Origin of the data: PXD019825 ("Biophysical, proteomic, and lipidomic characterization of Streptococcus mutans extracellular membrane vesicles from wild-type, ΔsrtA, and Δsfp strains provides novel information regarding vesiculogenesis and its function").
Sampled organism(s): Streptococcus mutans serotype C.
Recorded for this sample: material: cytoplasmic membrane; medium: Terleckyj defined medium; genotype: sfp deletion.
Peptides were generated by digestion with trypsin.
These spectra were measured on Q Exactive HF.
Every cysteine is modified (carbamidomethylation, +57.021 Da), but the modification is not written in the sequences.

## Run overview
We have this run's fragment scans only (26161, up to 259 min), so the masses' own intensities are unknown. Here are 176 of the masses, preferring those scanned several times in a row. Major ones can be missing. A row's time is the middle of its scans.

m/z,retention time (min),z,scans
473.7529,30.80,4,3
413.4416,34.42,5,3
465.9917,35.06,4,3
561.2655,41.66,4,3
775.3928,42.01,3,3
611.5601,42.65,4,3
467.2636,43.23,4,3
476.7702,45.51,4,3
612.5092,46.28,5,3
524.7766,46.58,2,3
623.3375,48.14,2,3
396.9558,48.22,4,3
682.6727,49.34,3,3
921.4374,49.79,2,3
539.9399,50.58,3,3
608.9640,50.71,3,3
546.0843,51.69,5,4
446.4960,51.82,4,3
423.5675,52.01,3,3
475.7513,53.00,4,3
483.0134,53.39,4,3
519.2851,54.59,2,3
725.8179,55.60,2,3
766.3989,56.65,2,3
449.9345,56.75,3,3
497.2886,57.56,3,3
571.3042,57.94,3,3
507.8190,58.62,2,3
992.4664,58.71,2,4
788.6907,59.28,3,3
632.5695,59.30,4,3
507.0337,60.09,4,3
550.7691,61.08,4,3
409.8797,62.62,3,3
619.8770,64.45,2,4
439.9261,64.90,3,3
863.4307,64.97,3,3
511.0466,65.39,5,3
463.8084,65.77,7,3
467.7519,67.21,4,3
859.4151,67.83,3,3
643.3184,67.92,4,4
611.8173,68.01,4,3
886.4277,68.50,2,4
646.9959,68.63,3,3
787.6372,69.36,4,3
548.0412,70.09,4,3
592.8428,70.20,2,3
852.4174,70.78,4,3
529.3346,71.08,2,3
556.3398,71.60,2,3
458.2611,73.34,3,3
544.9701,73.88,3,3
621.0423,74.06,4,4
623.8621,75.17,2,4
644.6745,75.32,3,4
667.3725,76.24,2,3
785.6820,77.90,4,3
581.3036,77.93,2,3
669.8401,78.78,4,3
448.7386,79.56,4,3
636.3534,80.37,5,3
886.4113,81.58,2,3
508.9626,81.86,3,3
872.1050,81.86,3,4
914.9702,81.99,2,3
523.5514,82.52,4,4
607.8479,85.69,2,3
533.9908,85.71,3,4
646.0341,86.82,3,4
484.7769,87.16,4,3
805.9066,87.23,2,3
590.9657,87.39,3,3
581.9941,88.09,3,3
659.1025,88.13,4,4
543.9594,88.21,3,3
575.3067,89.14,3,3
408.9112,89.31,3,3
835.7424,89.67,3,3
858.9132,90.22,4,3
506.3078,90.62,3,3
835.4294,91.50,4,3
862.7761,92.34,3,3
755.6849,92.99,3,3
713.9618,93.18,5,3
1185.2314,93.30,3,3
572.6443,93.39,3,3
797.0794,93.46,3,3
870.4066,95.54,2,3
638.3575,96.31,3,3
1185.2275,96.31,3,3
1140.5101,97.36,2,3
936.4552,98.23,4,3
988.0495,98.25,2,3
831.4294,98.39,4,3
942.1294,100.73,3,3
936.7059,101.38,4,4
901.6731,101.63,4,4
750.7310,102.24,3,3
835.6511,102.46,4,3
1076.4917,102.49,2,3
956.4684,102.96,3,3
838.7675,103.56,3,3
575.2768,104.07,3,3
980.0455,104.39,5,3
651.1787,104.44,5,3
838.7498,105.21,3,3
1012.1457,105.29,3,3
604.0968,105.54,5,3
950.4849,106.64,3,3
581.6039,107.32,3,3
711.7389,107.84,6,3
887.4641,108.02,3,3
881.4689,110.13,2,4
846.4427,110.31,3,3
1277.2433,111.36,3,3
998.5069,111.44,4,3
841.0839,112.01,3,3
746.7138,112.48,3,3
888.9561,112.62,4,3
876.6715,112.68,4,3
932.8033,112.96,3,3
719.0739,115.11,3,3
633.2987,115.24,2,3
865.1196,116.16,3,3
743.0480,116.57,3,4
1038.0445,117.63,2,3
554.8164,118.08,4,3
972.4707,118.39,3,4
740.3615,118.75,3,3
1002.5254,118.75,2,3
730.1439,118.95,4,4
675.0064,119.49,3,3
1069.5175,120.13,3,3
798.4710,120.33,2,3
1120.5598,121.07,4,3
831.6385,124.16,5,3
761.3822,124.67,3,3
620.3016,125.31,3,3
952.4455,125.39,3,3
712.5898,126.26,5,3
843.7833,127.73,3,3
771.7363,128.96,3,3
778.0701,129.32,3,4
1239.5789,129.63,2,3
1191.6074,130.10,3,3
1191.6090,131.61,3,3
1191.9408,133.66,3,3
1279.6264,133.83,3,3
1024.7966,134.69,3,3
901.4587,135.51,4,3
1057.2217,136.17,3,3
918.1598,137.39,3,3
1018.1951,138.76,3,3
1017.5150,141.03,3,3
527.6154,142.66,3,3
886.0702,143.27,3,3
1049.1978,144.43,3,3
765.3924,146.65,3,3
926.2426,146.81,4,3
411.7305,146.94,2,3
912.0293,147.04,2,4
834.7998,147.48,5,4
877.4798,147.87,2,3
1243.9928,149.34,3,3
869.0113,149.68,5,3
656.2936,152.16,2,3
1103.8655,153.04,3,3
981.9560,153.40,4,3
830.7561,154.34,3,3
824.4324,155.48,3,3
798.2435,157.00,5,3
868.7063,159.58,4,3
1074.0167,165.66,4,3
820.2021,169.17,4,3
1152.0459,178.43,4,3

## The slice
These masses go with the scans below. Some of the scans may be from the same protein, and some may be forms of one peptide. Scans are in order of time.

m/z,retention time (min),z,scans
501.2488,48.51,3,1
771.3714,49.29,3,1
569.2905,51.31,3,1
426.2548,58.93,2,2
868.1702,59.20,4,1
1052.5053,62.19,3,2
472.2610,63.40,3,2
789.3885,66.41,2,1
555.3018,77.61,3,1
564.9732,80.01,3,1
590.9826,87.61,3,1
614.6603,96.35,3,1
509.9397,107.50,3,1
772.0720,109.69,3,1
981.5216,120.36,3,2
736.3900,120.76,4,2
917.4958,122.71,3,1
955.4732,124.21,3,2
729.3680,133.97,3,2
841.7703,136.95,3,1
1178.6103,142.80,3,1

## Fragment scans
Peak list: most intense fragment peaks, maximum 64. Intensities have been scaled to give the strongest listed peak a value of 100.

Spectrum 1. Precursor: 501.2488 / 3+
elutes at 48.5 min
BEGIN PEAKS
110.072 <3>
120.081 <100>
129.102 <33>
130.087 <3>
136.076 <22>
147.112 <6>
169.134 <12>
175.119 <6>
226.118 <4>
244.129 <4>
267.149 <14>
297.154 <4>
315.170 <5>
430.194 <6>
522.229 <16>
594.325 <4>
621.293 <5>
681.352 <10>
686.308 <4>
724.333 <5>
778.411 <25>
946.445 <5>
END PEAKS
Peaks accounted for:
147.112 y1 +K
594.325 y5
681.352 y6 +S
778.411 y7 +P
724.333 b6
129.102 y1-H2O
130.087 y1-NH3
267.149 a2
244.129 int DK
430.194 int DKAD
120.081 Imm-F
136.076 Imm-Y
Matches:
* FFDKADPSGNYLK (90%)
Protein: SDR family oxidoreductase (IGS65_001305, A0AAX1K2Z7)

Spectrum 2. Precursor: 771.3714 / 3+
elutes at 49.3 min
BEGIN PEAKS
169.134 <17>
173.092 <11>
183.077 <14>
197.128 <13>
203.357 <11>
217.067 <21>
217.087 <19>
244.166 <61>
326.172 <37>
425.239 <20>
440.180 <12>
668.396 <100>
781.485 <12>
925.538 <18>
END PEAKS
Peaks accounted for:
244.166 y2 +PK
668.396 y6
781.485 y7 +I
925.538 y9 +GS
183.077 b2-H2O
440.180 b4-H2O
173.092 a2
169.134 int PV-CO
197.128 int PV
326.172 int PVE
425.239 int PVEV
Matches:
* EAEQSQNQAGETNGSIPVEVPK (60%)
Protein: Cell surface antigen I/II (spaP, P23504), if the peptide is right

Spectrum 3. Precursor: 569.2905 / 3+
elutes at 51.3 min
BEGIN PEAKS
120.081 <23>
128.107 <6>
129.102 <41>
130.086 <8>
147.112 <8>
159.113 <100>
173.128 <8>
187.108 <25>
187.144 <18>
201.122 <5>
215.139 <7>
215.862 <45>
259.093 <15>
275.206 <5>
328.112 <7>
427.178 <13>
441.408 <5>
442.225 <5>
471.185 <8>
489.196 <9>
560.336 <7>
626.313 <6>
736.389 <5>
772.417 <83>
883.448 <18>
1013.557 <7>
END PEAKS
Peaks accounted for:
147.112 y1 +K
275.206 y2 +K
560.336 y5 +DVA
772.417 y7 +PD
1013.557 y9 +LQ
187.108 b2 +SV
129.102 y1-H2O
130.086 y1-NH3
883.448 y8-NH3
442.225 y8-NH3²⁺
427.178 b4-H2O
159.113 a2
187.144 int TL-CO
215.139 int TL
259.093 int EE
328.112 int PDD
626.313 int PDDVAK
120.081 Imm-F
Matches:
* SVEEFTLQPDDVAKK (90%)
Protein: SDR family oxidoreductase (IGS65_001305, A0AAX1K2Z7)

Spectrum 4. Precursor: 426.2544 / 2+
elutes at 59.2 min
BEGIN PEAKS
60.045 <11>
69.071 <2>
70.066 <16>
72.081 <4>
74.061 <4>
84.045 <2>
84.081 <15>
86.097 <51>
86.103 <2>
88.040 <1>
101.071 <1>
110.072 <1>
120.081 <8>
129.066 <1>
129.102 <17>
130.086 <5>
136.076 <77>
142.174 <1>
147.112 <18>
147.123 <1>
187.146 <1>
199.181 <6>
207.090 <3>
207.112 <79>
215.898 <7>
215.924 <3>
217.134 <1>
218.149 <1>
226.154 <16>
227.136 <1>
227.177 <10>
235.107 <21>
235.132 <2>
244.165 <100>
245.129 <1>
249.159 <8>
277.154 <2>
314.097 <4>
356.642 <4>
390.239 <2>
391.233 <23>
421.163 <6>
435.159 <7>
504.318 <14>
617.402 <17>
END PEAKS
Peaks accounted for:
147.112 y1 +K
244.165 y2 +P
391.233 y3 +F
504.318 y4 +L
617.402 y5 +I
235.107 b2 +AY
129.102 y1-H2O
130.086 y1-NH3
226.154 y2-H2O
227.136 y2-NH3
207.112 a2
199.181 int IL-CO
217.134 int FP-CO
227.177 int IL
245.129 int FP
249.159 int YI-CO
277.154 int YI
390.239 int YIL
70.066 Imm-P
84.081 Imm-K-NH3
86.097 Imm-L/I
120.081 Imm-F
136.076 Imm-Y
Matches:
* AYILFPK (99%)
Protein: SDR family oxidoreductase (IGS65_001305, A0AAX1K2Z7)

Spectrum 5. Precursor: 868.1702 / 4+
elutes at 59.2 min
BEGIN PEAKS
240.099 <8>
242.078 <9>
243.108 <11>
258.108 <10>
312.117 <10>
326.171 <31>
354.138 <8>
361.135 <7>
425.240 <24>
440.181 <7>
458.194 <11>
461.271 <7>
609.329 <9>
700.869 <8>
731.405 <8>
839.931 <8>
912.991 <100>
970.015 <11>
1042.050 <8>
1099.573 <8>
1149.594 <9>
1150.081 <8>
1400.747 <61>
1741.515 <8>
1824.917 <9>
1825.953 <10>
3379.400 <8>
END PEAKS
Peaks accounted for:
461.271 y4
731.405 y7 +QAA
1400.747 y13
700.869 y13²⁺
912.991 y17²⁺
1149.594 y22²⁺
458.194 b4
312.117 b3-H2O
440.181 b4-H2O
240.099 int EQ-H2O
243.108 int QN
258.108 int EQ
326.171 int PVE
361.135 int TN[+0.9840]GS
425.240 int PVEV
Matches:
* EAEQSQNQAGETN[+0.9840]GSIPVEVPKTDLDQAAKDAK (55%)
Protein: Cell surface antigen I/II (spaP, P23504), if the peptide is right

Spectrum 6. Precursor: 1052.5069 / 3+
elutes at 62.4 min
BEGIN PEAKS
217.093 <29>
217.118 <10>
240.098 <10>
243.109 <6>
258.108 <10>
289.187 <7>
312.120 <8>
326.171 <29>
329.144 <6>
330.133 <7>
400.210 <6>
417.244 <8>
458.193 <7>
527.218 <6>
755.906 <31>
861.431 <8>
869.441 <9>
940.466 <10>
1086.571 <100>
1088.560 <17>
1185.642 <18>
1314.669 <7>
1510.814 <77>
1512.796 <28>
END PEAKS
Peaks accounted for:
289.187 y3 +AAK
417.244 y4 +Q
861.431 y8
1086.571 y10 +PK
1185.642 y11 +V
1314.669 y12 +E
1510.814 y14 +PV
755.906 y14²⁺
330.133 b3 +EAE
458.193 b4 +Q
312.120 b3-H2O
527.218 b5-H2O
240.098 int EQ-H2O
243.109 int QN
258.108 int EQ
326.171 int PVE
329.144 int AEQ
Matches:
* EAEQSQNQAGETN[+0.9840]GSIPVEVPKTDLDQAAK (45%)
* EAEQSQNQAGETNGSIPVEVPKTDLDQAAK picked at isotope +1 (30%)
* EAEQSQN[+0.9840]QAGETNGSIPVEVPKTDLDQAAK (10%)
Protein: Cell surface antigen I/II (spaP, P23504)

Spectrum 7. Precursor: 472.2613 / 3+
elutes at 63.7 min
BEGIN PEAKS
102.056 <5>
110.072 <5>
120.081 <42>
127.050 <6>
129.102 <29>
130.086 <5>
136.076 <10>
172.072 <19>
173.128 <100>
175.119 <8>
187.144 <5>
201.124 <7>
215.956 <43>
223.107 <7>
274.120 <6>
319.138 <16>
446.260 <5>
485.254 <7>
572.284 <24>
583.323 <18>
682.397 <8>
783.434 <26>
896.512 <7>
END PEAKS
Peaks accounted for:
446.260 y4
583.323 y5 +H
682.397 y6 +V
783.434 y7 +T
896.512 y8 +I
201.124 b2 +SL
485.254 b9²⁺
129.102 y1-H2O
130.086 y1-NH3
173.128 a2
172.072 int GN
319.138 int GNF
110.072 Imm-H
120.081 Imm-F
Matches:
* SLGNFITVHDALK (99%)
Protein: Cysteine--tRNA ligase (cysS, Q8DWA9)

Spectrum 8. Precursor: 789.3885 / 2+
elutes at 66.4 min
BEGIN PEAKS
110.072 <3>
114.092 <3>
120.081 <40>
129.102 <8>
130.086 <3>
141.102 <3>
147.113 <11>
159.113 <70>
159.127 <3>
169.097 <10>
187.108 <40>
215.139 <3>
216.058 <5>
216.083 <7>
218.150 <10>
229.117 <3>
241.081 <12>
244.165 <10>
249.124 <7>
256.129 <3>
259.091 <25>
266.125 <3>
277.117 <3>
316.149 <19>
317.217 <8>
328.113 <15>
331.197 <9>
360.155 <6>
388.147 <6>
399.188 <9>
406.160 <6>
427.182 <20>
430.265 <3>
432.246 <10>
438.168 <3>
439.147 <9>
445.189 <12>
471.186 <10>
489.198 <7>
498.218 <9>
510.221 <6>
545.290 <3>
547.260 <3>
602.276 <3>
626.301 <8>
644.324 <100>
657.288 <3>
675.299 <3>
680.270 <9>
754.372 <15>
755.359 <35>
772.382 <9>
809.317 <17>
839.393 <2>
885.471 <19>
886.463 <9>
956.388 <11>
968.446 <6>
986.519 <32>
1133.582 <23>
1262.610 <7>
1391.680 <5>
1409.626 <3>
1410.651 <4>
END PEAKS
Relative to scan 3, this peptide measures about 128.09 Da lighter. Recurring here: scan 3's b2 and y1. Moved by the same mass: that scan's y5 to 432.246 (y4 here), y7 to 644.324 (y6 here), y9 to 885.471 (y8 here).
Peaks accounted for:
147.113 y1 +K
218.150 y2 +A
317.217 y3 +V
432.246 y4 +D
644.324 y6 +PD
772.382 y7 +Q
885.471 y8 +L
986.519 y9 +T
1133.582 y10 +F
1262.610 y11 +E
1391.680 y12 +E
187.108 b2 +SV
316.149 b3 +E
445.189 b4 +E
129.102 y1-H2O
130.086 y1-NH3
754.372 y7-H2O
755.359 y7-NH3
169.097 b2-H2O
427.182 b4-H2O
675.299 b6-H2O
159.113 a2
215.139 int TL
229.117 int VE
241.081 int EE-H2O
249.124 int FT
259.091 int EE
277.117 int EF
328.113 int PDD
388.147 int EEF-H2O
406.160 int EEF
498.218 int PDDVA
120.081 Imm-F
Matches:
* SVEEFTLQPDDVAK (99%)
Protein: SDR family oxidoreductase (IGS65_001305, A0AAX1K2Z7)

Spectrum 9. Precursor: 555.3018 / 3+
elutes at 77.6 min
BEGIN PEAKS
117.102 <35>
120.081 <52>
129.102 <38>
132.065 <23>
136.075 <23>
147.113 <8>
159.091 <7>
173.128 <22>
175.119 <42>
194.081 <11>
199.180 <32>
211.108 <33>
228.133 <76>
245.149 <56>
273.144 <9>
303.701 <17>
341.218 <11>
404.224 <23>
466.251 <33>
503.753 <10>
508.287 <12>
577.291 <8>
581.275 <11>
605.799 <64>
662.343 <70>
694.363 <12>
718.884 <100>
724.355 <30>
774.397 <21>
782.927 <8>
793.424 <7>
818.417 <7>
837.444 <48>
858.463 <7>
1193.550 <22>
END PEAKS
Peaks accounted for:
175.119 y1 +R
503.753 y8²⁺
577.291 y9²⁺ +F
605.799 y10²⁺ +G
662.343 y11²⁺ +I
718.884 y12²⁺ +L
228.133 b2 +VQ
341.218 b3 +L
818.417 y6-NH3
774.397 y13-NH3²⁺
211.108 b2-NH3
120.081 Imm-F
Matches:
* VQLIGFGNFEVRER (99%)
Protein: DNA-binding protein HU (hup, Q9XB21)

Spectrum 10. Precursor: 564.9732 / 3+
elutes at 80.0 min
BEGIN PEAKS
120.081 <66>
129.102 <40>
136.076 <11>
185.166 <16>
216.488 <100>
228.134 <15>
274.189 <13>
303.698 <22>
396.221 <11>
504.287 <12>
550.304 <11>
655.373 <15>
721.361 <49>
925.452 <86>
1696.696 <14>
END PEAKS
Peaks accounted for:
274.189 y2 +VR
550.304 y4 +FE
721.361 y6 +GN
925.452 y8 +GF
655.373 b6
396.221 b4-H2O
228.134 int VQ
120.081 Imm-F
Matches:
* GEKVQLIGFGNFEVR (90%)
Protein: DNA-binding protein HU (hup, Q9XB21)

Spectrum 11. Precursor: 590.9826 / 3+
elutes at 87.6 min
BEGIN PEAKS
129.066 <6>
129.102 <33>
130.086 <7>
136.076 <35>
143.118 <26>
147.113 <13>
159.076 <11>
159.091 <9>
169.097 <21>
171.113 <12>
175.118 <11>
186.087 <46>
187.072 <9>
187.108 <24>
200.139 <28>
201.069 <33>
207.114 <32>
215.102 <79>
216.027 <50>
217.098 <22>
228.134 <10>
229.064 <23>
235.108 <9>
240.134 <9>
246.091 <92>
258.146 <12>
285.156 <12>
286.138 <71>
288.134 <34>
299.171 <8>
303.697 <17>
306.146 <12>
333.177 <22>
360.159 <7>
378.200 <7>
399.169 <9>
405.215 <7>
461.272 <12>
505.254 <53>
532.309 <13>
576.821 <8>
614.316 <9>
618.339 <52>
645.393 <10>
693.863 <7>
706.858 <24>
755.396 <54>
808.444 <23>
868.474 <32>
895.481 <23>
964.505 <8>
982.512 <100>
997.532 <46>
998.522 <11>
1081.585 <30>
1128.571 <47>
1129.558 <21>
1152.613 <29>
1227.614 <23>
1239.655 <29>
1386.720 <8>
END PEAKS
Peaks accounted for:
147.113 y1 +K
333.177 y3 +GE
461.272 y4 +K
532.309 y5 +A
645.393 y6 +L
808.444 y7 +Y
895.481 y8 +S
982.512 y9 +S
1081.585 y10 +V
1152.613 y11 +A
576.821 y11²⁺
1239.655 y12 +S
1386.720 y13 +F
693.863 y13²⁺
215.102 b2 +VD
286.138 b3 +A
129.102 y1-H2O
130.086 y1-NH3
964.505 y9-H2O
187.108 a2
258.146 a3
288.134 int FSA-H2O
306.146 int FSA
405.215 int AVFS
136.076 Imm-Y
Matches:
* VDAVFSAVSSYLAKGEK (99%)
Protein: DNA-binding protein HU (hup, Q9XB21)

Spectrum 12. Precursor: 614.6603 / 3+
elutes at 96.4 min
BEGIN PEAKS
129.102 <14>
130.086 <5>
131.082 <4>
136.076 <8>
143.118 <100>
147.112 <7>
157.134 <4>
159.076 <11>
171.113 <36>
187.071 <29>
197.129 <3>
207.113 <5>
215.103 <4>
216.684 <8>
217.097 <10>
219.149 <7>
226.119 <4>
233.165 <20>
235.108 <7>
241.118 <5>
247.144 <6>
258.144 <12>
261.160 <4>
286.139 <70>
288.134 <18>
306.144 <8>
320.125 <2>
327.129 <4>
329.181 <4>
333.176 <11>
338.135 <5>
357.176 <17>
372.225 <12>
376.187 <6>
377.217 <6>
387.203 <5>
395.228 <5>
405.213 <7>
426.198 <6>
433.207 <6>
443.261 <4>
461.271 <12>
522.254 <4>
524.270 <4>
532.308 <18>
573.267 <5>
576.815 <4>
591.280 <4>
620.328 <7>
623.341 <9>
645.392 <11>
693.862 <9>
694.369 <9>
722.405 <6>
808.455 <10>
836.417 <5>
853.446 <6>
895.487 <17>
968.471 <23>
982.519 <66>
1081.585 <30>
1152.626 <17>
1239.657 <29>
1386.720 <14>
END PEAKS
Against scan 11, the neutral mass is about 71.03 Da heavier. The peaks in common include scan 11's y8, y9, y10, y11, y11²⁺, y12, y13 and y13²⁺. Moved by the same mass: that scan's b2 to 286.139 (b3 here), b3 to 357.176 (b4 here).
Peaks accounted for:
147.112 y1 +K
333.176 y3 +GE
461.271 y4 +K
532.308 y5 +A
645.392 y6 +L
808.455 y7 +Y
895.487 y8 +S
982.519 y9 +S
1081.585 y10 +V
1152.626 y11 +A
576.815 y11²⁺
1239.657 y12 +S
620.328 y12²⁺
1386.720 y13 +F
693.862 y13²⁺
171.113 b2 +AV
286.139 b3 +D
357.176 b4 +A
129.102 y1-H2O
130.086 y1-NH3
443.261 y4-H2O
143.118 a2
258.144 a3
329.181 a4
131.082 int SA-CO
159.076 int SA
187.071 int DA
207.113 int FS-CO
215.103 int VD
217.097 int FS-H2O
219.149 int VF-CO
235.108 int FS
247.144 int VF
288.134 int FSA-H2O
306.144 int FSA
320.125 int SSY-H2O
338.135 int SSY
405.213 int AVFS
433.207 int DAVF
136.076 Imm-Y
694.369 y13²⁺ M+1
Matches:
* AVDAVFSAVSSYLAKGEK (99%)
Protein: DNA-binding protein HU (hup, Q9XB21)

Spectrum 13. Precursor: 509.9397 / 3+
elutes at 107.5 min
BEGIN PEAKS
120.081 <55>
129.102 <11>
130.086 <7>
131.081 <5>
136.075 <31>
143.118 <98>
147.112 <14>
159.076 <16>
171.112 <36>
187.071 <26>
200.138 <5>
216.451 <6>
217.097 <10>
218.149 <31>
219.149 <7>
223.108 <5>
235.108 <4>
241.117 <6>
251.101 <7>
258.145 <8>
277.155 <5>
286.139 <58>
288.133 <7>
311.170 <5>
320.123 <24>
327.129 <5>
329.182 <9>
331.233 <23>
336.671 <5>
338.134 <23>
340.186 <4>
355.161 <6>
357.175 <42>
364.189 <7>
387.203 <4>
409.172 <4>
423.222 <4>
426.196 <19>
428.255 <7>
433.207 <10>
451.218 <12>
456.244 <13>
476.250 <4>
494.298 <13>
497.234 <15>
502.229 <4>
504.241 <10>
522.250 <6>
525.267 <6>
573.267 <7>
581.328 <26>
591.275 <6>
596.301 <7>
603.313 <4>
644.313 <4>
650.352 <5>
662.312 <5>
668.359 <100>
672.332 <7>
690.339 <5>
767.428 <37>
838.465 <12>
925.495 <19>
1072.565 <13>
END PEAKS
Against scan 12, the neutral mass is about 314.16 Da lighter. Shared peaks include scan 12's b2, b3, b4 and y1. Shifted by that mass: that scan's y5 to 218.149 (y2 here), y6 to 331.233 (y3 here), y7 to 494.298 (y4 here), y8 to 581.328 (y5 here), y9 to 668.359 (y6 here).
Peaks accounted for:
147.112 y1 +K
218.149 y2 +A
331.233 y3 +L
494.298 y4 +Y
581.328 y5 +S
668.359 y6 +S
767.428 y7 +V
838.465 y8 +A
925.495 y9 +S
1072.565 y10 +F
171.112 b2 +AV
286.139 b3 +D
357.175 b4 +A
456.244 b5 +V
603.313 b6 +F
690.339 b7 +S
129.102 y1-H2O
130.086 y1-NH3
200.138 y2-H2O
650.352 y6-H2O
672.332 b7-H2O
143.118 a2
258.145 a3
329.182 a4
131.081 int SA-CO
159.076 int SA
187.071 int DA
217.097 int FS-H2O
223.108 int SY-CO
235.108 int FS
251.101 int SY
277.155 int YL
320.123 int SSY-H2O
338.134 int SSY
433.207 int DAVF
451.218 int SSYL
120.081 Imm-F
136.075 Imm-Y
Matches:
* AVDAVFSAVSSYLAK (99%)
Protein: DNA-binding protein HU (hup, Q9XB21)

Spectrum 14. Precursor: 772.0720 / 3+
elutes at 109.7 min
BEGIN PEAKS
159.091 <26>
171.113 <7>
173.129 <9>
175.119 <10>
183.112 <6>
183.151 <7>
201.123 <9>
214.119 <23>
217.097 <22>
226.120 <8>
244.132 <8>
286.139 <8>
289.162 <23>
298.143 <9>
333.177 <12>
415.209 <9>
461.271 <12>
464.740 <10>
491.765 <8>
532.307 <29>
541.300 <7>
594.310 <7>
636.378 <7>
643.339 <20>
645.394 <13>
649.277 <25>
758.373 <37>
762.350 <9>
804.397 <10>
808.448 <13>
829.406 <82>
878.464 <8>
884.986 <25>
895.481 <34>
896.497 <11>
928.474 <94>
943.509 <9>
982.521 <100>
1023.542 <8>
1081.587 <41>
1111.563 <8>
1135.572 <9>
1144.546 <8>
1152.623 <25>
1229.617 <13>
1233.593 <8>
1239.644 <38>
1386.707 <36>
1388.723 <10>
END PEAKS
Relative to scan 12, this peptide measures about 472.24 Da heavier. Recurring here: that scan's y6, y7, y8, y9, y10, y11, y12 and y13. Shifted by that mass: that scan's b2 to 643.339 (b7 here), b3 to 758.373 (b8 here), b4 to 829.406 (b9 here).
Peaks accounted for:
333.177 y3 +GEK
461.271 y4 +K
532.307 y5 +A
645.394 y6 +L
808.448 y7 +Y
895.481 y8 +S
982.521 y9 +S
491.765 y9²⁺
1081.587 y10 +V
541.300 y10²⁺
1152.623 y11 +A
1239.644 y12 +S
1386.707 y13 +F
244.132 b2 +KD
643.339 b7
758.373 b8 +D
829.406 b9 +A
415.209 b9²⁺
928.474 b10 +V
464.740 b10²⁺
1233.593 b13 +FSA
878.464 y8-NH3
226.120 b2-H2O
1144.546 b12-H2O
171.113 int AV
214.119 int AAA
286.139 int AVD
Matches:
* KDSAAAVDAVFSAVSSYLAKGEK (99%)
Protein: DNA-binding protein HU (hup, Q9XB21)

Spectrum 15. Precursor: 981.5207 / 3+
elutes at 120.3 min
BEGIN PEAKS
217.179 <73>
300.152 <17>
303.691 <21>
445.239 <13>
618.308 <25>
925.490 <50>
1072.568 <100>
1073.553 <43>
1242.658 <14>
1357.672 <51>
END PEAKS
Peaks accounted for:
925.490 y9
1072.568 y10 +F
1242.658 y12 +AV
300.152 b3 +VAE
Matches:
* VAEATELTKKDSAAAVDAVFSAVSSYLAK (60%)
Protein: DNA-binding protein HU (hup, Q9XB21), if the peptide is right

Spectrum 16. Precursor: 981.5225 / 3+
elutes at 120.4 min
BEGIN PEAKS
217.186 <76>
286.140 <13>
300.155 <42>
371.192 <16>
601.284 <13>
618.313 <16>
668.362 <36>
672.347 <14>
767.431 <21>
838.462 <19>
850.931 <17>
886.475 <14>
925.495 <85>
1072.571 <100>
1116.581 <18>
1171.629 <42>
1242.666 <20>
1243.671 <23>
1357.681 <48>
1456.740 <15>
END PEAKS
Relative to scan 13, the neutral mass is about 1414.75 Da heavier. The peaks in common include scan 13's y6, y7, y8, y9 and y10.
Peaks accounted for:
668.362 y6
767.431 y7 +V
838.462 y8 +A
925.495 y9 +S
1072.571 y10 +F
1171.629 y11 +V
1242.666 y12 +A
1357.681 y13 +D
1456.740 y14 +V
300.155 b3 +VAE
371.192 b4 +A
601.284 b6 +TE
850.931 b17²⁺
886.475 b18²⁺ +A
286.140 int AVD
1243.671 y12 M+1
Matches:
* VAEATELTKKDSAAAVDAVFSAVSSYLAK (90%)
Protein: DNA-binding protein HU (hup, Q9XB21)

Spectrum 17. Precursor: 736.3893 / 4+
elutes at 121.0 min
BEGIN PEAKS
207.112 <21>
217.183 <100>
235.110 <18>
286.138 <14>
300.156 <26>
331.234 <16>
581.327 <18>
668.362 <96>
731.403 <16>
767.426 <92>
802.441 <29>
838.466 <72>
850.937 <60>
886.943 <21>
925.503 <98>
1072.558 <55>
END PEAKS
Same neutral mass as scan 16, in a different charge state. Shared peaks include that scan's b3, b17²⁺, y6, y7, y8, y9 and y10.
Peaks accounted for:
331.234 y3 +LAK
581.327 y5 +SY
668.362 y6 +S
767.426 y7 +V
838.466 y8 +A
925.503 y9 +S
1072.558 y10 +F
300.156 b3 +VAE
850.937 b17²⁺
207.112 int FS-CO
235.110 int FS
286.138 int AVD
Matches:
* VAEATELTKKDSAAAVDAVFSAVSSYLAK (90%)
Protein: DNA-binding protein HU (hup, Q9XB21)

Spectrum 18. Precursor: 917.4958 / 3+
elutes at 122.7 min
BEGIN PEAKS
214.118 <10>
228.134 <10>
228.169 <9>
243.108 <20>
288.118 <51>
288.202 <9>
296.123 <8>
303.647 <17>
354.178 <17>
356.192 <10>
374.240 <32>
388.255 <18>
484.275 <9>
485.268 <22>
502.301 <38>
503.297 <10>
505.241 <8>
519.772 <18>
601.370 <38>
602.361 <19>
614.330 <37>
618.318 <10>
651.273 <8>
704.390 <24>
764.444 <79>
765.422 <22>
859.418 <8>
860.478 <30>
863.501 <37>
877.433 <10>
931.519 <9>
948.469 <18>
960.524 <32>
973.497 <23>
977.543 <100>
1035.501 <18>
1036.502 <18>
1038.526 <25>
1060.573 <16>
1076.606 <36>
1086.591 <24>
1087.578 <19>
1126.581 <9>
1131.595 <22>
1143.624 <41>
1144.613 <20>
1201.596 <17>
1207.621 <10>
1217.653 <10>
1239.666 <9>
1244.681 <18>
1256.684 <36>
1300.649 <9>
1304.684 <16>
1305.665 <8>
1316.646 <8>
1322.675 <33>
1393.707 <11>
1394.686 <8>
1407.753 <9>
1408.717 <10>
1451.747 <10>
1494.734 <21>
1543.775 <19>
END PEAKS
Peaks accounted for:
374.240 y3 +NIK
502.301 y4 +Q
601.370 y5 +V
764.444 y6 +Y
863.501 y7 +V
977.543 y8 +N
1076.606 y9 +V
1322.675 y11 +DM
1393.707 y12 +A
1494.734 y13 +T
1131.595 y20²⁺
228.169 b2 +VK
602.361 b5 +FNL
973.497 b8 +ENQ
1086.591 b9 +L
1143.624 b10 +G
1256.684 b11 +I
485.268 y4-NH3
960.524 y8-NH3
1304.684 y11-H2O
1305.665 y11-NH3
1126.581 b10-NH3
1239.666 b11-NH3
214.118 int VN
228.134 int NL
243.108 int NQ
288.118 int TAD
356.192 int NQL
503.297 int KFNL
505.241 int YVQN
Matches:
* VKFNLENQLGITADMVNVYVQNIK (90%)
Protein: Asp23/Gls24 family envelope stress response protein (IGS65_006670, A0AAX1K0X0)
Probably co-isolated: HPETGEIIASPDTLITEDMAHYIAEAGVSEVTIR (4+, m/z 917.21): y2 288.202, b6 651.273, y6 704.390, y8 860.478, y9 931.519, y12 1244.681, y13 1407.753

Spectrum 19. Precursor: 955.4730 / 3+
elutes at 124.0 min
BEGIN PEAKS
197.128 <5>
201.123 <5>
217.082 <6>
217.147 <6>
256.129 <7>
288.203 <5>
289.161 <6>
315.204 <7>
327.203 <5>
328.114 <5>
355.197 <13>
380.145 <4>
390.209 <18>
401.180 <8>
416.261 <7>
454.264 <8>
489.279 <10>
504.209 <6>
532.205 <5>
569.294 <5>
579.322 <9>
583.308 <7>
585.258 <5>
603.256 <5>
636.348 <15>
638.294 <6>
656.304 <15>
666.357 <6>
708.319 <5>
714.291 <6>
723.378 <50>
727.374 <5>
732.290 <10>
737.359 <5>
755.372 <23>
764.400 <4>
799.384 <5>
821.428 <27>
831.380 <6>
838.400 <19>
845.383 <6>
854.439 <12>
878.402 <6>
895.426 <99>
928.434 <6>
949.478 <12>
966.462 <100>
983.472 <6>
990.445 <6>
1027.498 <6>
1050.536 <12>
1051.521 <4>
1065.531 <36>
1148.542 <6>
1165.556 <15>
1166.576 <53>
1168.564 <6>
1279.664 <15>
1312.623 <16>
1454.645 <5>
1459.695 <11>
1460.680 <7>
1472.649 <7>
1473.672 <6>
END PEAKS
Peaks accounted for: none made
Matches: none found
Part of the spectrum fits: SEYSQIGGSVPDDGFAEIDGDGYFFDTQGQFVTNR (4+, m/z 955.43): b2 217.082, y2 289.161, b3 380.145, y3 390.209, y4 489.279, y5 636.348, b6 708.319, y6 764.400, y7 821.428, y9 1050.536, y10 1165.556, y11 1312.623, y12 1459.695

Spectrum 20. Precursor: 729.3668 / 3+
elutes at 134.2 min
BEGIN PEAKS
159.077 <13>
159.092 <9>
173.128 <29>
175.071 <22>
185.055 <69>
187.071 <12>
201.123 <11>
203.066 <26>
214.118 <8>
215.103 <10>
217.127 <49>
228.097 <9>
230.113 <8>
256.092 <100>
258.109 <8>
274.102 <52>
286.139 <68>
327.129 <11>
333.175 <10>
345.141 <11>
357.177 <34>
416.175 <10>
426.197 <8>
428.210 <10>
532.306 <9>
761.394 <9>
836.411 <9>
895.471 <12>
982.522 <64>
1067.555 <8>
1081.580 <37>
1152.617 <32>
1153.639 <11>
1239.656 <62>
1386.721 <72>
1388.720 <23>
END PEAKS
Against scan 14, the neutral mass is about 128.12 Da lighter. Recurring here: scan 14's y3, y5, y8, y9, y10, y11, y12 and y13.
Peaks accounted for:
333.175 y3 +GEK
532.306 y5 +AK
895.471 y8 +SYL
982.522 y9 +S
1081.580 y10 +V
1152.617 y11 +A
1239.656 y12 +S
1386.721 y13 +F
203.066 b2 +DS
274.102 b3 +A
345.141 b4 +A
416.175 b5 +A
185.055 b2-H2O
256.092 b3-H2O
327.129 b4-H2O
175.071 a2
159.077 int SA
187.071 int DA
214.118 int AAA
215.103 int VD
230.113 int SAA
286.139 int AVD
357.177 int AAVD
Matches:
* DSAAAVDAVFSAVSSYLAKGEK (90%)
Protein: DNA-binding protein HU (hup, Q9XB21)

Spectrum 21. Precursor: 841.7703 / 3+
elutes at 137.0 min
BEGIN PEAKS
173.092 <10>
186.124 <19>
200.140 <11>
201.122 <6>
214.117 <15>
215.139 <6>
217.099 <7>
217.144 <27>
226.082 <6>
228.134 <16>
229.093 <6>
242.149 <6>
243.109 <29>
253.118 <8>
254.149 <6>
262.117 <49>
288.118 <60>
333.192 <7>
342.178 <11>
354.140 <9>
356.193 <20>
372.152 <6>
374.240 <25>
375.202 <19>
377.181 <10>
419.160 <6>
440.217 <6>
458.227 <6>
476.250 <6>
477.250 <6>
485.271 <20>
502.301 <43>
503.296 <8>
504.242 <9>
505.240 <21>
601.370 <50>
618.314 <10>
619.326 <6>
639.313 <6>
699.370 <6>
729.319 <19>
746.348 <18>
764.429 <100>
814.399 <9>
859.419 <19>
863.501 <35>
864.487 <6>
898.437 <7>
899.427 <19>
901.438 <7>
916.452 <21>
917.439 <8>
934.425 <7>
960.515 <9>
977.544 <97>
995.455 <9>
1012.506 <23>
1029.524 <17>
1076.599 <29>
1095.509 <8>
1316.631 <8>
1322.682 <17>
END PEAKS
Against scan 18, this peptide measures about 227.18 Da lighter. The peaks in common include that scan's y3, y4, y5, y6, y7, y8, y9 and y11. Moved by the same mass: scan 18's b9 to 859.419 (b7 here), b10 to 916.452 (b8 here), b11 to 1029.524 (b9 here).
Peaks accounted for:
374.240 y3 +NIK
502.301 y4 +Q
601.370 y5 +V
764.429 y6 +Y
863.501 y7 +V
977.544 y8 +N
1076.599 y9 +V
1322.682 y11 +DM
262.117 b2 +FN
375.202 b3 +L
504.242 b4 +E
746.348 b6 +NQ
859.419 b7 +L
916.452 b8 +G
1029.524 b9 +I
1316.631 b12 +TAD
485.271 y4-NH3
960.515 y8-NH3
729.319 b6-NH3
898.437 b8-H2O
899.427 b8-NH3
1012.506 b9-NH3
476.250 a4
173.092 int TA
186.124 int VN-CO
200.140 int NL-CO
214.117 int VN
215.139 int IT
228.134 int NL
242.149 int QL
243.109 int NQ
288.118 int TAD
342.178 int VQN
354.140 int ENQ-H2O
356.193 int NQL
372.152 int ENQ
377.181 int NVY
419.160 int TADM
505.240 int YVQN
Matches:
* FNLENQLGITADMVNVYVQNIK (99%)
Protein: Asp23/Gls24 family envelope stress response protein (IGS65_006670, A0AAX1K0X0)

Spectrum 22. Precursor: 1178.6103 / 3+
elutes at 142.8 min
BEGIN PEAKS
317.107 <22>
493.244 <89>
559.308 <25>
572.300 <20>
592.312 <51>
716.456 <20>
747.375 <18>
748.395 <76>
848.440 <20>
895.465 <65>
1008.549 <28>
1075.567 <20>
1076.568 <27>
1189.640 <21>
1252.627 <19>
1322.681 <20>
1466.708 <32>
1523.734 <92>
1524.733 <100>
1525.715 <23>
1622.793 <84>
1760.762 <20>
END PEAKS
Peaks accounted for:
493.244 y5
592.312 y6 +V
748.395 y8 +GV
895.465 y9 +F
1008.549 y10 +I
1322.681 y13 +ANE
1466.708 y15 +GS
1523.734 y16 +G
1622.793 y17 +V
572.300 b5
317.107 int SND
1524.733 y16 M+1
Matches:
* INTKDGQIELSNDVIATVVGGSANEIFGVVGMASK (90%)
Protein: Asp23/Gls24 family envelope stress response protein (IGS65_006670, A0AAX1K0X0)

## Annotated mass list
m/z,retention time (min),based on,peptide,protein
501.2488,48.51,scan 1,FFDKADPSGNYLK,SDR family oxidoreductase (A0AAX1K2Z7)
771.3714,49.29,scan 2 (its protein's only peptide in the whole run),EAEQSQNQAGETNGSIPVEVPK (uncertain),"spaP, if the peptide is right (rests on one peptide)"
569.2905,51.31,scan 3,SVEEFTLQPDDVAKK,SDR family oxidoreductase (A0AAX1K2Z7)
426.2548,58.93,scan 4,AYILFPK,SDR family oxidoreductase (A0AAX1K2Z7)
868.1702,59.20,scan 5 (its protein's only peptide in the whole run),EAEQSQNQAGETN[+0.9840]GSIPVEVPKTDLDQAAKDAK (uncertain),"spaP, if the peptide is right (rests on one peptide)"
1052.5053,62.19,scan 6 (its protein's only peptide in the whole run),EAEQSQNQAGETN[+0.9840]GSIPVEVPKTDLDQAAK (uncertain),spaP (rests on one peptide)
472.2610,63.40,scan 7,SLGNFITVHDALK,cysS
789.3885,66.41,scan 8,SVEEFTLQPDDVAK,SDR family oxidoreductase (A0AAX1K2Z7)
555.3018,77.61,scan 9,VQLIGFGNFEVRER,hup
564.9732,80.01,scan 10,GEKVQLIGFGNFEVR,hup
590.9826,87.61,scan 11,VDAVFSAVSSYLAKGEK,hup
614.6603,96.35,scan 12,AVDAVFSAVSSYLAKGEK,hup
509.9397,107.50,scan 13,AVDAVFSAVSSYLAK,hup
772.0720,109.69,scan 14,KDSAAAVDAVFSAVSSYLAKGEK,hup
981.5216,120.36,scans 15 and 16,VAEATELTKKDSAAAVDAVFSAVSSYLAK,hup
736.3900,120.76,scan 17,VAEATELTKKDSAAAVDAVFSAVSSYLAK,hup
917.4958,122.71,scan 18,VKFNLENQLGITADMVNVYVQNIK,Asp23/Gls24 family envelope stress response protein (A0AAX1K0X0)
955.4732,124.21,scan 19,unassigned,-
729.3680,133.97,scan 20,DSAAAVDAVFSAVSSYLAKGEK,hup
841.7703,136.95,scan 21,FNLENQLGITADMVNVYVQNIK,Asp23/Gls24 family envelope stress response protein (A0AAX1K0X0)
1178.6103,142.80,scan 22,INTKDGQIELSNDVIATVVGGSANEIFGVVGMASK,Asp23/Gls24 family envelope stress response protein (A0AAX1K0X0)

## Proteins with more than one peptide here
- Scans 1, 3, 4 and 8: 4 peptides of SDR family oxidoreductase (IGS65_001305, A0AAX1K2Z7). These scans cover residues 184-211 and 235-241 of its 254 residues.
- Scans 9, 10, 11, 12, 13, 14, 16, 17 and 20: 8 peptides of DNA-binding protein HU (hup, Q9XB21). These scans cover residues 11-56 of its 91 residues. Scan 15 may belong here too.
- Scans 18, 21 and 22: 3 peptides of Asp23/Gls24 family envelope stress response protein (IGS65_006670, A0AAX1K0X0). These scans cover residues 5-39 and 93-116 of its 121 residues.